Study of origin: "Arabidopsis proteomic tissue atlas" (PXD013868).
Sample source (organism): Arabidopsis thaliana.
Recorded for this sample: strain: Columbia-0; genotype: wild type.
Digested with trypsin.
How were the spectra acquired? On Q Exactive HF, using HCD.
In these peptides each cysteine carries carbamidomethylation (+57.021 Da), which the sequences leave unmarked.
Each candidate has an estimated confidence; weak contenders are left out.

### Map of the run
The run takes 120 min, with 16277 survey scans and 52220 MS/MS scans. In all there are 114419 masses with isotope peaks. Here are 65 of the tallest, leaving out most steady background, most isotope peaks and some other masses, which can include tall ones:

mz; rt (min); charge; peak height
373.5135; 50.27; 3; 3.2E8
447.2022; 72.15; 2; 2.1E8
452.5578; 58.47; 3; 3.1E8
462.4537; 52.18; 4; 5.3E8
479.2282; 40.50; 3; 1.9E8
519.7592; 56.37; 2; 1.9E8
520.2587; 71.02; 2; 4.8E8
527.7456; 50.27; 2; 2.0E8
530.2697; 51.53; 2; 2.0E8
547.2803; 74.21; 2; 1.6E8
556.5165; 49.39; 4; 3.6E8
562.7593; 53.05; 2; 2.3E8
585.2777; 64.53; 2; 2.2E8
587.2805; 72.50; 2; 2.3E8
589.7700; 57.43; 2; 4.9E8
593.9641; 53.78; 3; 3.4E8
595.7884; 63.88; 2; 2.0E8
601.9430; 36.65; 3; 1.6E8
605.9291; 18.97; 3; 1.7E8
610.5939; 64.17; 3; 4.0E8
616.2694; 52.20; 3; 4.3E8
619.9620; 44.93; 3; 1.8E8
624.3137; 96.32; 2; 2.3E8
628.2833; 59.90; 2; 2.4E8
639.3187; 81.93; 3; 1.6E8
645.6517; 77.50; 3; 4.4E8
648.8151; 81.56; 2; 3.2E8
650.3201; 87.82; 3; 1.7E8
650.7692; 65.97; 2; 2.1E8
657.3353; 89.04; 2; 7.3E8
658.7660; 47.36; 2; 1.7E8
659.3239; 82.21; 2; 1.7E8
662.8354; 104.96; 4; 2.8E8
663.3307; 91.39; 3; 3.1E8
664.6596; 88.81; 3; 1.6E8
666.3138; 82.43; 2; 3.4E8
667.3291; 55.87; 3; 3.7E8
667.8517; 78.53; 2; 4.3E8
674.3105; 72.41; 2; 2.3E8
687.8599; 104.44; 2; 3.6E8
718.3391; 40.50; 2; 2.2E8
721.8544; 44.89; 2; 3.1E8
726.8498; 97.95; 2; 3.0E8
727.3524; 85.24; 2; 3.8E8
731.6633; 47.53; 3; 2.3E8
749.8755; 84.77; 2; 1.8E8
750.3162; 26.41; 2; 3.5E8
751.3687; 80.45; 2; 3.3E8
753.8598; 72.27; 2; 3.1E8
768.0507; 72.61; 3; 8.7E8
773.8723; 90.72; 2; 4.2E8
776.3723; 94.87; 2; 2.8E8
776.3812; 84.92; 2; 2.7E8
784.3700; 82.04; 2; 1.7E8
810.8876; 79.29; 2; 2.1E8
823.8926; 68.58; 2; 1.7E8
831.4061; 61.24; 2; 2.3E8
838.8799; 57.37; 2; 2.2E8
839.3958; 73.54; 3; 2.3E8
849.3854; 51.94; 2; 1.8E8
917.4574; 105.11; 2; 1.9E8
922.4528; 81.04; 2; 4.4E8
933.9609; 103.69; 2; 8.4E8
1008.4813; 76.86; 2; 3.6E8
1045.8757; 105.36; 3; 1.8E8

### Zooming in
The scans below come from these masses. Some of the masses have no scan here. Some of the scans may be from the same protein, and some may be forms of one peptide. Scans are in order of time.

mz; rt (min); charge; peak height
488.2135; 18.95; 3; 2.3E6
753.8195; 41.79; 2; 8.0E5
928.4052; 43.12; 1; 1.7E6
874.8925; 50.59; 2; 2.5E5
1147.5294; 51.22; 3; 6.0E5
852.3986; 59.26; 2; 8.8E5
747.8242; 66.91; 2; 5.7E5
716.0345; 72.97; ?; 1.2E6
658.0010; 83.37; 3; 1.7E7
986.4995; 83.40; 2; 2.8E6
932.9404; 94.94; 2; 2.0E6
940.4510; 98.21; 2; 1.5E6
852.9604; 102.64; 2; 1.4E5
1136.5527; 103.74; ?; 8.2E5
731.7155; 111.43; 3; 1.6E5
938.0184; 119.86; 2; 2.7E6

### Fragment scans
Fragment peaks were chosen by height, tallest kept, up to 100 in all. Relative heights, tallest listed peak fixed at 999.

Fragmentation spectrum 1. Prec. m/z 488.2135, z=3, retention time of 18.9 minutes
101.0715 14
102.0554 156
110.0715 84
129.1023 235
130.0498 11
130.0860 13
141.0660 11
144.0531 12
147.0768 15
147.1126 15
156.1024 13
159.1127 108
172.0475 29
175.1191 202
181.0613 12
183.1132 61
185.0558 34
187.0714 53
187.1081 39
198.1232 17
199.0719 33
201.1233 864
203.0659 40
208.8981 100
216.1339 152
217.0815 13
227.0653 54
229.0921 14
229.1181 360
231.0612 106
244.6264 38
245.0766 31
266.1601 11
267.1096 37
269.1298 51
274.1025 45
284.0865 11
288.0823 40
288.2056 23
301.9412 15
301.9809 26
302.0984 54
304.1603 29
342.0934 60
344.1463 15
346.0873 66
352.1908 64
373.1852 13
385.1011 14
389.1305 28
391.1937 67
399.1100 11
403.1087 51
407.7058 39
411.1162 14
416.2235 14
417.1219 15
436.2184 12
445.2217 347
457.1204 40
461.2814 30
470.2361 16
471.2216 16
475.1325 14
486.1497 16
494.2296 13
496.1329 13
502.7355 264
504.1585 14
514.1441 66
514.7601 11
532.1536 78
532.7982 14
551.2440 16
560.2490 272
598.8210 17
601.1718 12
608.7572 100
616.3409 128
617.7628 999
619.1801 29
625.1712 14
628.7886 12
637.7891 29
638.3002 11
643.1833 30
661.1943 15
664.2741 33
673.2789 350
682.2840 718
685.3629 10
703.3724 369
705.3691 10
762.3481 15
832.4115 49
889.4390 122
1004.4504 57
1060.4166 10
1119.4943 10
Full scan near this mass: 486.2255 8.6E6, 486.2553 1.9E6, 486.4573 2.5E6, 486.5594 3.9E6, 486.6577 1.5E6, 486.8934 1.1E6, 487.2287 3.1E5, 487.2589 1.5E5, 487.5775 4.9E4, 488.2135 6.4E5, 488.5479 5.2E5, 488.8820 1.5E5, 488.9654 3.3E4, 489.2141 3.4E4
Peptide call: VEDDDGESKPSER (high)
Peak labels: 102.06 Imm-E, 175.12 y1, 187.07 GE internal, 198.12 SK-H2O internal, 199.07 ES-H2O internal, 201.12 a2, 203.07 DD-CO internal, 216.13 SK internal, 217.08 ES internal, 227.07 ED-H2O internal, 229.12 b2, 231.06 DD internal, 244.63 y4²⁺, 245.08 ED internal, 274.10 GES internal, 284.09 DGE-H2O internal, 288.08 DDG internal, 302.10 DGE internal, 304.16 y2, 344.15 b3, 346.09 DDD internal, 352.19 y6²⁺, 373.19 y3-H2O, 389.13 DGES internal, 391.19 y3, 403.11 DDDG internal, 407.71 y7-H2O²⁺, 417.12 DDGE internal, 436.22 y8-H2O²⁺, 445.22 y8²⁺, 470.24 y4-H2O, 471.22 y4-NH3, 475.13 EDDD internal, 502.74 y9²⁺, 551.24 y10-H2O²⁺, 560.25 y10²⁺, 608.76 y11-H2O²⁺, 616.34 y5, 617.76 y11²⁺, 673.28 y12-H2O²⁺, 682.28 y12²⁺, 685.36 y6-H2O, 703.37 y6, 832.41 y7, 889.44 y8, 1119.49 y10

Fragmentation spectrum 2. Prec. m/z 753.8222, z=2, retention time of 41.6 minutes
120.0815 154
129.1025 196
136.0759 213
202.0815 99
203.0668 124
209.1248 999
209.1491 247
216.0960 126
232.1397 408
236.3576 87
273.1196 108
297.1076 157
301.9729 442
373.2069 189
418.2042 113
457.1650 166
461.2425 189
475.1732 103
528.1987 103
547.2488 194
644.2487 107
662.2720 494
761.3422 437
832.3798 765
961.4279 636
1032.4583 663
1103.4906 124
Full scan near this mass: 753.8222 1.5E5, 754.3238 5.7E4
Peptide call: SDSGGAAEAVDEAN[+0.9840]GR (high)
Peak labels: 202.08 SGG internal, 203.07 b2, 232.14 y2, 273.12 SGGA internal, 418.20 y4, 457.17 b6-H2O, 475.17 b6, 528.20 b7-H2O, 547.25 y5, 662.27 y6, 761.34 y7, 832.38 y8, 961.43 y9, 1032.46 y10, 1103.49 y11

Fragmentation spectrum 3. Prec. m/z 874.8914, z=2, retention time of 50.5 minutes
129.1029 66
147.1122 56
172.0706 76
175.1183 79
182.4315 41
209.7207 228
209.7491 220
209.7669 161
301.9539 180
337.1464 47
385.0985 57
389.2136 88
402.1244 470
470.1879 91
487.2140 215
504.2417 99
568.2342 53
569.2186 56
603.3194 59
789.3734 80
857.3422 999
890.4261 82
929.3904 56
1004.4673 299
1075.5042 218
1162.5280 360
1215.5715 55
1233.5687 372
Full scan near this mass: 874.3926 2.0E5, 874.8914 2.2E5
Peptide call: NGDDIASANTGEVDVDR isolated at M+1 (low) or NGDDLASANTGEVDVDR isolated at M+1 (low)
Leucine and isoleucine cannot be told apart here.
Peak labels, taking the likeliest candidate: 172.07 b2, 175.12 y1, 385.10 b4-NH3, 389.21 y3, 402.12 b4, 487.21 y4-NH3, 504.24 y4, 568.23 b6-H2O, 569.22 b6-NH3, 603.32 y5, 789.37 y7, 890.43 y8, 1004.47 y9, 1075.50 y10, 1162.53 y11, 1215.57 y12-H2O, 1233.57 y12

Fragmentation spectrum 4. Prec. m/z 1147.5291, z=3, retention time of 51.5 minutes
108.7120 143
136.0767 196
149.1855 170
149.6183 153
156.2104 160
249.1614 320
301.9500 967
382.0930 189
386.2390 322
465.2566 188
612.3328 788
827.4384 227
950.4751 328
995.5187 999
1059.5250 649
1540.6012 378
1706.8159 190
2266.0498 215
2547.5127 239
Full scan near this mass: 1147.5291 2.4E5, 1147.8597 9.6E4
Peptide call: unidentified

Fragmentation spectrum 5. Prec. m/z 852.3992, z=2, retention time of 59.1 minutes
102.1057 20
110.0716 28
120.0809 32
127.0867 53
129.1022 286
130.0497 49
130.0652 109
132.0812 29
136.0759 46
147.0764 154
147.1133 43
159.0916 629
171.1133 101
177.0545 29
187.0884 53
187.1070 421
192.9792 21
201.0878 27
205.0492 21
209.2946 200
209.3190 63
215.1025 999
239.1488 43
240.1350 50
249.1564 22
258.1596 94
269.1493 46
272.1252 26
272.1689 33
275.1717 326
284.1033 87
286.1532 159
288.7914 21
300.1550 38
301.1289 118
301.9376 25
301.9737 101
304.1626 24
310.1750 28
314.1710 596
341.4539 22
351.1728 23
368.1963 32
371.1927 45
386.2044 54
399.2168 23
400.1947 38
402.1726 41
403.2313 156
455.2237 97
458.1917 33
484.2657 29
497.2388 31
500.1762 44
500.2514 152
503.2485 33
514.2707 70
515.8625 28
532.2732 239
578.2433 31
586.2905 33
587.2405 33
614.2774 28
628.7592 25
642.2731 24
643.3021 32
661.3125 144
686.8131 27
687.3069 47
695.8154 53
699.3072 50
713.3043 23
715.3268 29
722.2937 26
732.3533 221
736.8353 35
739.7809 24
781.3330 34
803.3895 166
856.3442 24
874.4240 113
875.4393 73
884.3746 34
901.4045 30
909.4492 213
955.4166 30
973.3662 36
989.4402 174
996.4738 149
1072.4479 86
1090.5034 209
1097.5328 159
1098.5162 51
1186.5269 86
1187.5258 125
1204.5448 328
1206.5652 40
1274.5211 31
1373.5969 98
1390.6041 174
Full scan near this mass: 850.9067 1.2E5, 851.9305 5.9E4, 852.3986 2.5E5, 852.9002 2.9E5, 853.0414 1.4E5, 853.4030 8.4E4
Peptide call: DVVWNTDAAAEEQKQ (high)
Peak labels: 130.05 y1-NH3, 147.08 y1, 159.09 Imm-W, 187.11 a2, 201.09 AE internal, 215.10 b2, 258.16 VW-CO internal, 272.13 AAE internal, 275.17 y2, 286.15 VW internal, 301.13 WN internal, 314.17 b3, 386.20 y3-NH3, 400.19 VWN internal, 403.23 y3, 458.19 AEEQ internal, 500.25 b4, 532.27 y4, 643.30 y5-H2O, 661.31 y5, 686.81 y12-H2O²⁺, 687.31 y12-NH3²⁺, 695.82 y12²⁺, 732.35 y6, 736.84 y13-NH3²⁺, 803.39 y7, 874.42 y8, 884.37 b8-NH3, 901.40 b8, 955.42 b9-NH3, 1090.50 y10, 1186.53 y11-H2O, 1187.53 y11-NH3, 1204.54 y11, 1373.60 y12-NH3

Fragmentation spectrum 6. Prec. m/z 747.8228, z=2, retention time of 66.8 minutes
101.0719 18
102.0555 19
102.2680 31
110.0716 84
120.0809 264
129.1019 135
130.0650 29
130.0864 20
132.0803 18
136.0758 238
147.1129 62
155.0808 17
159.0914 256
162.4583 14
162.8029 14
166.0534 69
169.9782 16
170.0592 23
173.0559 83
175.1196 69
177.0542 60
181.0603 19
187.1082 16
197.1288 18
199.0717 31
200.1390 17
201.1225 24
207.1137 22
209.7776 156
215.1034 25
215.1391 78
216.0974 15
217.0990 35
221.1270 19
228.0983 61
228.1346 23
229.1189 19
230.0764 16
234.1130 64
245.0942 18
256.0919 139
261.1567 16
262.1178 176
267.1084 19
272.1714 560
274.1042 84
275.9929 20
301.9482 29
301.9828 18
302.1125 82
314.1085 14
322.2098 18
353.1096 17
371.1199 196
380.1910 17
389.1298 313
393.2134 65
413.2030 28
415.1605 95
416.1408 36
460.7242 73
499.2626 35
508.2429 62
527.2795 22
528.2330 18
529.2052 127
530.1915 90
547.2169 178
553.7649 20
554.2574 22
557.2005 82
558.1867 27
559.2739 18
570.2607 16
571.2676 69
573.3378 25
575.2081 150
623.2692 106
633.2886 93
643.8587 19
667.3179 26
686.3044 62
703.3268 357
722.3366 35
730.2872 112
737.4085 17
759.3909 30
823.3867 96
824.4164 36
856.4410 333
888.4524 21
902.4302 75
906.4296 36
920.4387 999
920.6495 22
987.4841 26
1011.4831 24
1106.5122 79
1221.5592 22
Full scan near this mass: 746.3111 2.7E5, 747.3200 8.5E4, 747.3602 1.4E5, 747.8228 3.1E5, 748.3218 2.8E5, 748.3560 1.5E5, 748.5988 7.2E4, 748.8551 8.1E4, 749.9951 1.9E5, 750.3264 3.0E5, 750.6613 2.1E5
Peptide call: DGTDWPTVDDM[+15.9949]VK (high)
Peak labels: 129.10 y1-H2O, 130.09 y1-NH3, 147.11 y1, 159.09 Imm-W, 173.06 b2, 256.09 b3-H2O, 274.10 b3, 371.12 b4-H2O, 389.13 b4, 393.21 y3, 413.20 PTVD internal, 460.72 y8²⁺, 508.24 y4, 528.23 PTVDD internal, 547.22 a5, 553.76 y9²⁺, 557.20 b5-H2O, 559.27 y5-CH4SO, 575.21 b5, 623.27 y5, 722.34 y6, 759.39 y7-CH4SO, 823.39 y7, 856.44 y8-CH4SO, 902.43 y8-H2O, 920.44 y8, 1106.51 y9, 1221.56 y10

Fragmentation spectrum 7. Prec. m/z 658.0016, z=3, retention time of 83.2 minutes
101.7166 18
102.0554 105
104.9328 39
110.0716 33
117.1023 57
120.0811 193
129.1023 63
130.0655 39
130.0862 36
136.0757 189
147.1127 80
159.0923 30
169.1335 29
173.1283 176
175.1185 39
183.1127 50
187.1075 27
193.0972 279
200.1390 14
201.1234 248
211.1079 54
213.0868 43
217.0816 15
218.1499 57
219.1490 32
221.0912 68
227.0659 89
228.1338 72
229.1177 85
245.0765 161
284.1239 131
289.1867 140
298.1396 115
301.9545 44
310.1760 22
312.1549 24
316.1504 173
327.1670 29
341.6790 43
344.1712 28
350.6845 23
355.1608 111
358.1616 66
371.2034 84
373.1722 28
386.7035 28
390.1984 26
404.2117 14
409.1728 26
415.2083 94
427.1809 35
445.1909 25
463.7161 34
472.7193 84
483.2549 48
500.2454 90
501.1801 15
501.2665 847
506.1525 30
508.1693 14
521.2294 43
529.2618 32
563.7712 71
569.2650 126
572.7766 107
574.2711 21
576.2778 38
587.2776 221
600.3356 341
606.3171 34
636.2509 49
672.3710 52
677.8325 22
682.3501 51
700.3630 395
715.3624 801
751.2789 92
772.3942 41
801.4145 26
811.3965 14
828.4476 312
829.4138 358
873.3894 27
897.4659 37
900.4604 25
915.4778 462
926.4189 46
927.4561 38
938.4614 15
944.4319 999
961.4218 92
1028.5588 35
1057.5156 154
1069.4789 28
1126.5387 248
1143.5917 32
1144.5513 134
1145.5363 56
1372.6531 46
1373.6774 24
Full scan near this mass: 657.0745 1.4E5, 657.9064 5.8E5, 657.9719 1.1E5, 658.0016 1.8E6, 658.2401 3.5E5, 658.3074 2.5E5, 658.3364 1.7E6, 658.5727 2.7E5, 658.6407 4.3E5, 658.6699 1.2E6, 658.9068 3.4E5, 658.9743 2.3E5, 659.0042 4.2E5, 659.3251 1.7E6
Peptide call: RVDESLEDLSLDVPDAAK (high)
Peak labels: 102.06 Imm-E, 120.08 b2-NH3²⁺, 129.10 y1-H2O, 130.09 y1-NH3, 147.11 y1, 200.14 y2-H2O, 201.12 y2-NH3, 213.09 PD internal, 217.08 ES internal, 218.15 y2, 227.07 DE-H2O internal, 229.12 DL internal, 245.08 DE internal, 284.12 PDA internal, 289.19 y3, 298.14 DLS-H2O internal, 312.15 DVP internal, 316.15 DLS internal, 341.68 b6-H2O²⁺, 350.68 b6²⁺, 355.16 PDAA internal, 358.16 LED internal, 371.20 b3, 404.21 y4, 415.21 b7²⁺, 427.18 DVPD internal, 445.19 DESL internal, 463.72 b8-H2O²⁺, 472.72 b8²⁺, 483.25 y5-H2O, 500.25 b4, 501.27 y5, 529.26 b9²⁺, 563.77 b10-H2O²⁺, 569.27 b5-H2O, 572.78 b10²⁺, 587.28 b5, 600.34 y6, 672.37 a6, 677.83 b12-H2O²⁺, 682.35 b6-H2O, 700.36 b6, 715.36 y7, 811.40 b7-H2O, 828.45 y8, 897.47 y9-H2O, 915.48 y9, 926.42 b8-H2O, 944.43 b8, 1028.56 y10, 1057.52 b9, 1126.54 b10-H2O, 1143.59 y11, 1144.55 b10, 1372.65 b12

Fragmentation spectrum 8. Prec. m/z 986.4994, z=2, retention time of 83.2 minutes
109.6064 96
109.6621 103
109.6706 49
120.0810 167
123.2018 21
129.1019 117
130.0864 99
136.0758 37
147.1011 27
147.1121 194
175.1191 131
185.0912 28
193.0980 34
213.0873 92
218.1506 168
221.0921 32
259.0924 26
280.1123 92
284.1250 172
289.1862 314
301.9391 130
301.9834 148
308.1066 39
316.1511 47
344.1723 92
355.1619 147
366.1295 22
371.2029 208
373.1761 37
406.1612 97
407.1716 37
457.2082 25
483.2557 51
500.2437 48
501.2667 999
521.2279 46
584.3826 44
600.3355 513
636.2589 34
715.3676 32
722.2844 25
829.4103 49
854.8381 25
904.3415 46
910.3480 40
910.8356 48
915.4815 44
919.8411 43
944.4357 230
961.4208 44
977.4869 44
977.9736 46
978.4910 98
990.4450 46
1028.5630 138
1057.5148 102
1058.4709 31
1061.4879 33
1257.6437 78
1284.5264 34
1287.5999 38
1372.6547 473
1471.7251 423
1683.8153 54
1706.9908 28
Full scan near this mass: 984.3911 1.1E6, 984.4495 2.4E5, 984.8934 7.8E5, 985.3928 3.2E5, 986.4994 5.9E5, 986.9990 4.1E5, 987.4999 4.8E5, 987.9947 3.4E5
Same neutral mass as scan 7, at another charge and at about the same time. The peaks in common include scan 7's y1, y2, y3, y5, y6, y7, y9 and y10.
Peptide call: RVDESLEDLSLDVPDAAK (high)
Peak labels: 129.10 y1-H2O, 130.09 y1-NH3, 147.11 y1, 185.09 PD-CO internal, 213.09 PD internal, 218.15 y2, 284.13 PDA internal, 289.19 y3, 316.15 DLS internal, 355.16 PDAA internal, 371.20 b3, 483.26 y5-H2O, 500.24 b4, 501.27 y5, 600.34 y6, 715.37 y7, 829.41 b7, 915.48 y9, 944.44 b8, 977.49 prec-H2O²⁺, 977.97 prec-NH3²⁺, 1028.56 y10, 1057.51 b9, 1257.64 b11, 1372.65 b12, 1471.73 b13, 1683.82 b15

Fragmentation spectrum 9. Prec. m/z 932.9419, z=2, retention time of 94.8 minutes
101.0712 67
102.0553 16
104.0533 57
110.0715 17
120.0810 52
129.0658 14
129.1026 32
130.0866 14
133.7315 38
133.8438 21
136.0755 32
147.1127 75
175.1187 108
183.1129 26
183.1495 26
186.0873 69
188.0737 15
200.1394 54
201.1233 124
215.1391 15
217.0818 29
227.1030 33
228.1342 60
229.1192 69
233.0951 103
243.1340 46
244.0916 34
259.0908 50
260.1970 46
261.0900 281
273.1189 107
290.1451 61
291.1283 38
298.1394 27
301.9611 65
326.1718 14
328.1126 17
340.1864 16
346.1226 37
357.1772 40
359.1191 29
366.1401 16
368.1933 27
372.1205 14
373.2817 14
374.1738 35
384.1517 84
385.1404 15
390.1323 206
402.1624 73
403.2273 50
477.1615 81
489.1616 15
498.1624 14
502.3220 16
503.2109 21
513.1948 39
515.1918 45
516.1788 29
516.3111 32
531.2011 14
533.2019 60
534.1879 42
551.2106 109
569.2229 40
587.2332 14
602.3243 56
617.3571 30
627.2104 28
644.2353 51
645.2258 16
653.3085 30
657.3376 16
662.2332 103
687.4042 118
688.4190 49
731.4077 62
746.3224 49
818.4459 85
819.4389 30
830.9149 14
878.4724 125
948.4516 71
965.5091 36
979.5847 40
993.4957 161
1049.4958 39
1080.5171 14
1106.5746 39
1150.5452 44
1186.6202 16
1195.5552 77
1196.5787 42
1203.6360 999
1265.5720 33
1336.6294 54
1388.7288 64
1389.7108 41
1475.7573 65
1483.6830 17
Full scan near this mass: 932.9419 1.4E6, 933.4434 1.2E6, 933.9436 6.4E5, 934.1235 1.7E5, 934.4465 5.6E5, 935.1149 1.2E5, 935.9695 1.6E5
Peptide call: MEESGQPIDFNTLLDR (high)
Peak labels: 101.07 Imm-Q, 102.06 Imm-E, 104.05 Imm-M, 120.08 Imm-F, 175.12 y1, 186.09 GQ internal, 201.12 ID-CO internal, 215.14 TL internal, 217.08 ES internal, 229.12 ID internal, 233.10 a2, 259.09 EE internal, 261.09 b2, 273.12 y2-NH3, 290.15 y2, 326.17 PID internal, 328.11 EES-H2O internal, 346.12 EES internal, 372.12 b3-H2O, 390.13 b3, 402.16 ESGQ internal, 403.23 y3, 477.16 b4, 516.18 b5-H2O, 516.31 y4, 534.19 b5, 602.32 y10²⁺, 617.36 y5, 644.24 b6-H2O, 645.23 b6-NH3, 657.34 y11-H2O²⁺, 662.23 b6, 731.41 y6, 878.47 y7, 993.50 y8, 1106.57 y9, 1186.62 y10-NH3, 1203.64 y10, 1388.73 y12, 1475.76 y13

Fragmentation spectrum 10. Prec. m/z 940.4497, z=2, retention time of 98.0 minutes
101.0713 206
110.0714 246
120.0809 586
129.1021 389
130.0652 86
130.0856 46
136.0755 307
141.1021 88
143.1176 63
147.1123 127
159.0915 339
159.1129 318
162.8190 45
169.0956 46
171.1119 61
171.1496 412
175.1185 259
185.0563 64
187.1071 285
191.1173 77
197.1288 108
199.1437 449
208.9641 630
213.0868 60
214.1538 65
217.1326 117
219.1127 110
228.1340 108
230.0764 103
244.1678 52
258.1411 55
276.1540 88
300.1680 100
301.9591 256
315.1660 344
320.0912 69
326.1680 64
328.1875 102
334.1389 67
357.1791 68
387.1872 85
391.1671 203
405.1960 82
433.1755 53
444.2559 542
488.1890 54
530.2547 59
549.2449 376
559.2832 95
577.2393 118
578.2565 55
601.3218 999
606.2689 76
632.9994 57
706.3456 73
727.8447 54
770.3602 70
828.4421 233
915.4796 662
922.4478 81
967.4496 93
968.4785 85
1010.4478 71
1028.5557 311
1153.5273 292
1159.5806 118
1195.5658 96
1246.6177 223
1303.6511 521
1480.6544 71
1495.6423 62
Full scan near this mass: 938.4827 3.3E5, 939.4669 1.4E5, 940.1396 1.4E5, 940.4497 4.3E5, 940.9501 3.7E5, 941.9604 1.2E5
Peptide call: FADGWGSMISGGLPVEEK (high)
Peak labels: 120.08 Imm-F, 129.10 y1-H2O, 130.09 y1-NH3, 147.11 y1, 159.09 Imm-W, 191.12 a2, 219.11 b2, 228.13 GGL internal, 258.14 y2-H2O, 276.15 y2, 315.17 ISGG internal, 326.17 PVE internal, 334.14 b3, 387.19 y3-H2O, 405.20 y3, 549.24 a5, 577.24 b5, 601.32 y5, 828.44 y8, 915.48 y9, 1028.56 y10, 1246.62 y12, 1303.65 y13

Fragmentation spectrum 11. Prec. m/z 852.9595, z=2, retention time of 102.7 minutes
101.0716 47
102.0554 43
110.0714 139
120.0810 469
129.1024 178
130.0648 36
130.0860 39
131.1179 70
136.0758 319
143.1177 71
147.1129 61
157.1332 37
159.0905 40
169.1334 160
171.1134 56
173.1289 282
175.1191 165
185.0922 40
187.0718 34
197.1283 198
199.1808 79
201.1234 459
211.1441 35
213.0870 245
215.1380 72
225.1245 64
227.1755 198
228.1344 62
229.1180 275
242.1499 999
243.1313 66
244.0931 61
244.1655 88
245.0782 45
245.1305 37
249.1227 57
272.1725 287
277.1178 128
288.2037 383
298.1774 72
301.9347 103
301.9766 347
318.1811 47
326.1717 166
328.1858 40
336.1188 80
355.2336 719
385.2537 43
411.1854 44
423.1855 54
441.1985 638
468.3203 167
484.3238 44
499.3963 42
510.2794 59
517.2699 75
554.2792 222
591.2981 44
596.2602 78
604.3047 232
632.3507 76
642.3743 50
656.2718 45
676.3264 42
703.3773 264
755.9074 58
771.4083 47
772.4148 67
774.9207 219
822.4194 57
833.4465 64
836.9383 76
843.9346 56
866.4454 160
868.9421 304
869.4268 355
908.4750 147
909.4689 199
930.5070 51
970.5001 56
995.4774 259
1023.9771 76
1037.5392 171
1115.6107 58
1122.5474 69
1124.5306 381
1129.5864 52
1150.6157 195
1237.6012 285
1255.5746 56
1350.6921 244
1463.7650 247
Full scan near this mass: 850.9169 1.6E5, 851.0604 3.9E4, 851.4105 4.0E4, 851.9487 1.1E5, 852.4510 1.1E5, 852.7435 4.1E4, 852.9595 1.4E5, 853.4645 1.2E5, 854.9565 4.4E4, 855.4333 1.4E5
Peptide call: IQILLEEYVSGGDLR (high)
Peak labels: 101.07 Imm-Q, 102.06 Imm-E, 136.08 Imm-Y, 175.12 y1, 225.12 b2-NH3, 242.15 b2, 288.20 y2, 355.23 b3, 468.32 b4, 517.27 y5, 604.30 y6, 703.38 y7, 866.45 y8, 995.48 y9, 1124.53 y10, 1237.60 y11, 1350.69 y12, 1463.77 y13

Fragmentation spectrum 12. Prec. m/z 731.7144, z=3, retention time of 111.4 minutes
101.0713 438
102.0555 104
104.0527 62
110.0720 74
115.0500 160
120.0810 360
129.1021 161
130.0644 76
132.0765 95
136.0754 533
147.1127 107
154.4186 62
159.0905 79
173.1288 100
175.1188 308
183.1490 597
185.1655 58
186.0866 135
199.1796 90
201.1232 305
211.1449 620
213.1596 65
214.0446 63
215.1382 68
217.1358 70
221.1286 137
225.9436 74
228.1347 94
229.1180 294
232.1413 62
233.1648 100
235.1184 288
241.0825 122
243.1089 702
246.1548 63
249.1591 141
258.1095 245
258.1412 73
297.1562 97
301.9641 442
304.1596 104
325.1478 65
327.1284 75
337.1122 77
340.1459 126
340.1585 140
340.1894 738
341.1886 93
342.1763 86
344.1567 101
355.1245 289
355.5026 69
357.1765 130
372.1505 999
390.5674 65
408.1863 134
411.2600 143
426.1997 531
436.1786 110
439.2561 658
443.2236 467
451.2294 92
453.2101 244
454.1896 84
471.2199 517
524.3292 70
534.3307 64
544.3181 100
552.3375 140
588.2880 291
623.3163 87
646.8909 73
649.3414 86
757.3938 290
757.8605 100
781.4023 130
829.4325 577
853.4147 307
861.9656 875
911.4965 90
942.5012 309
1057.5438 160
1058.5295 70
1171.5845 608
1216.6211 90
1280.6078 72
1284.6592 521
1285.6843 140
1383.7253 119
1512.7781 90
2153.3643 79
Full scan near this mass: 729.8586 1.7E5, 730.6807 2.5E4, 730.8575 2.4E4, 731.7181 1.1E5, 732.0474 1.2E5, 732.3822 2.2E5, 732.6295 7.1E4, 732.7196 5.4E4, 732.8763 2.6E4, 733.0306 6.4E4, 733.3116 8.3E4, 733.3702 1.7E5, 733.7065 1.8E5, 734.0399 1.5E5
Peptide call: GGQEVPIEVLNDIGALHFER (high)
Peak labels: 101.07 Imm-Q, 102.06 Imm-E, 110.07 Imm-H, 115.05 b2, 120.08 Imm-F, 175.12 y1, 243.11 b3, 304.16 y2, 344.16 a4, 355.12 b4-NH3, 357.18 QEV internal, 372.15 b4, 439.26 EVPI internal, 443.22 a5, 451.23 y3, 453.21 b5-H2O, 454.19 b5-NH3, 471.22 b5, 552.34 PIEVL internal, 588.29 y4, 829.43 y7, 861.97 y15²⁺, 911.50 y16²⁺, 1057.54 y9, 1171.58 y10, 1284.66 y11, 1383.73 y12, 1512.78 y13

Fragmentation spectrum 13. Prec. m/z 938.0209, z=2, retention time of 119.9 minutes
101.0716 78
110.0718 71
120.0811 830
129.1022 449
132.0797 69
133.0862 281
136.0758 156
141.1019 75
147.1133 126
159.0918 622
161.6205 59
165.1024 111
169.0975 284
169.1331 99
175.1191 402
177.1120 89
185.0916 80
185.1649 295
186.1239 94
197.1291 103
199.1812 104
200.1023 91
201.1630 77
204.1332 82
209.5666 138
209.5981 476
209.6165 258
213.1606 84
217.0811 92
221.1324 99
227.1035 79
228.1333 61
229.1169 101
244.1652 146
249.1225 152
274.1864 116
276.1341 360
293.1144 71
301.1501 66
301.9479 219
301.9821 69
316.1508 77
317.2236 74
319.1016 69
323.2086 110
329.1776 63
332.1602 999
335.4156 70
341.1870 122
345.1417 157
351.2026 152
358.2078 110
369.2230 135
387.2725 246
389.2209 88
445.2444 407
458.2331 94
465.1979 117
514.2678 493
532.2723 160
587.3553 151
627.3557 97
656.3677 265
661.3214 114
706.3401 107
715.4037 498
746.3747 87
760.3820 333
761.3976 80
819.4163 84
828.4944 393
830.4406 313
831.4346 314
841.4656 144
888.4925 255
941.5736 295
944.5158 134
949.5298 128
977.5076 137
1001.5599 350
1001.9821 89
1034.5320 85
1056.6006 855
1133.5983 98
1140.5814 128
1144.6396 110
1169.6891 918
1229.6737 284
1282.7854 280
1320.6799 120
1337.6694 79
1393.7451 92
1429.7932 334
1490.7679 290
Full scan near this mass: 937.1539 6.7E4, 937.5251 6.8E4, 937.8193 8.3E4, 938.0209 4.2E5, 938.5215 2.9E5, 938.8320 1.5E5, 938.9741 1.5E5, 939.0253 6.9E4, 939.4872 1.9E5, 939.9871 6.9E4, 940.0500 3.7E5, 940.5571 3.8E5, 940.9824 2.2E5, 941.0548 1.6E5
Peptide call: FTTDQLLDLLQEAIVR (fairly high)
Peak labels: 101.07 Imm-Q, 120.08 Imm-F, 175.12 y1, 221.13 a2, 249.12 b2, 274.19 y2, 332.16 b3-H2O, 345.14 TDQ internal, 387.27 y3, 465.20 b4, 587.36 y5, 706.34 b6, 715.40 y6, 819.42 b7, 828.49 y7, 941.57 y8, 1056.60 y9, 1169.69 y10, 1282.79 y11
Probably co-isolated: YEGKPFLAQVWPGPVYFPDFLNPK/3 at m/z 937.15, with 147.11 y1, 244.17 y2, 293.11 b2, 358.21 y3, 830.44 y7, 977.51 y8, 1034.53 b9, 1133.60 b10, 1490.77 y13

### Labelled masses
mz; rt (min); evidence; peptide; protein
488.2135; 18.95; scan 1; VEDDDGESKPSER; VIP6
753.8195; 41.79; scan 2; SDSGGAAEAVDEAN[+0.9840]GR; C7A10.410
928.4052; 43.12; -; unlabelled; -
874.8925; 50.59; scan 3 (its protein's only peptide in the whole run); NGDDIASANTGEVDVDR isolated at M+1 (I or L uncertain); hypothetical protein (A0A7G2ENJ1) (rests on one peptide)
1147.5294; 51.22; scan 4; unlabelled; -
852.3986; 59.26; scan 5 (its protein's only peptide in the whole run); DVVWNTDAAAEEQKQ; CIPK9 (rests on one peptide)
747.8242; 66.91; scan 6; DGTDWPTVDDM[+15.9949]VK; C7A10.410
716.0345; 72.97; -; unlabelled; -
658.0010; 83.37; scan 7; RVDESLEDLSLDVPDAAK; MRF2
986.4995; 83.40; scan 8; RVDESLEDLSLDVPDAAK; MRF2
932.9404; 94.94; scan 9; MEESGQPIDFNTLLDR; Predicted proline-rich protein (Q9M0H8)
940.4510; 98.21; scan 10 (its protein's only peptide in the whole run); FADGWGSMISGGLPVEEK; Tetratricopeptide repeat (TPR)-like superfamily protein (A0A5S9XTS0) (rests on one peptide)
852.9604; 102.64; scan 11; IQILLEEYVSGGDLR; MRF2
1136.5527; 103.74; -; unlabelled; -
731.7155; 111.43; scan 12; GGQEVPIEVLNDIGALHFER; VIP6
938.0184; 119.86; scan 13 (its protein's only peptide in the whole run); FTTDQLLDLLQEAIVR; UBA2C (rests on one peptide)

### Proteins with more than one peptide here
- Scans 1 and 12: 2 peptides of Protein CTR9 homolog (VIP6, B5X0I6). These scans cover residues 443-462 and 940-952 of its 1091 residues.
- Scans 2 and 6: 2 peptides of MAP3K-like protein kinase (C7A10.410, O23190). These scans cover residues 516-528 and 636-651 of its 799 residues.
- Scans 7, 8 and 11: 2 peptides of MA3 DOMAIN-CONTAINING TRANSLATION REGULATORY FACTOR 2 (MRF2, O80548). These scans cover residues 565-579 and 639-656 of its 693 residues.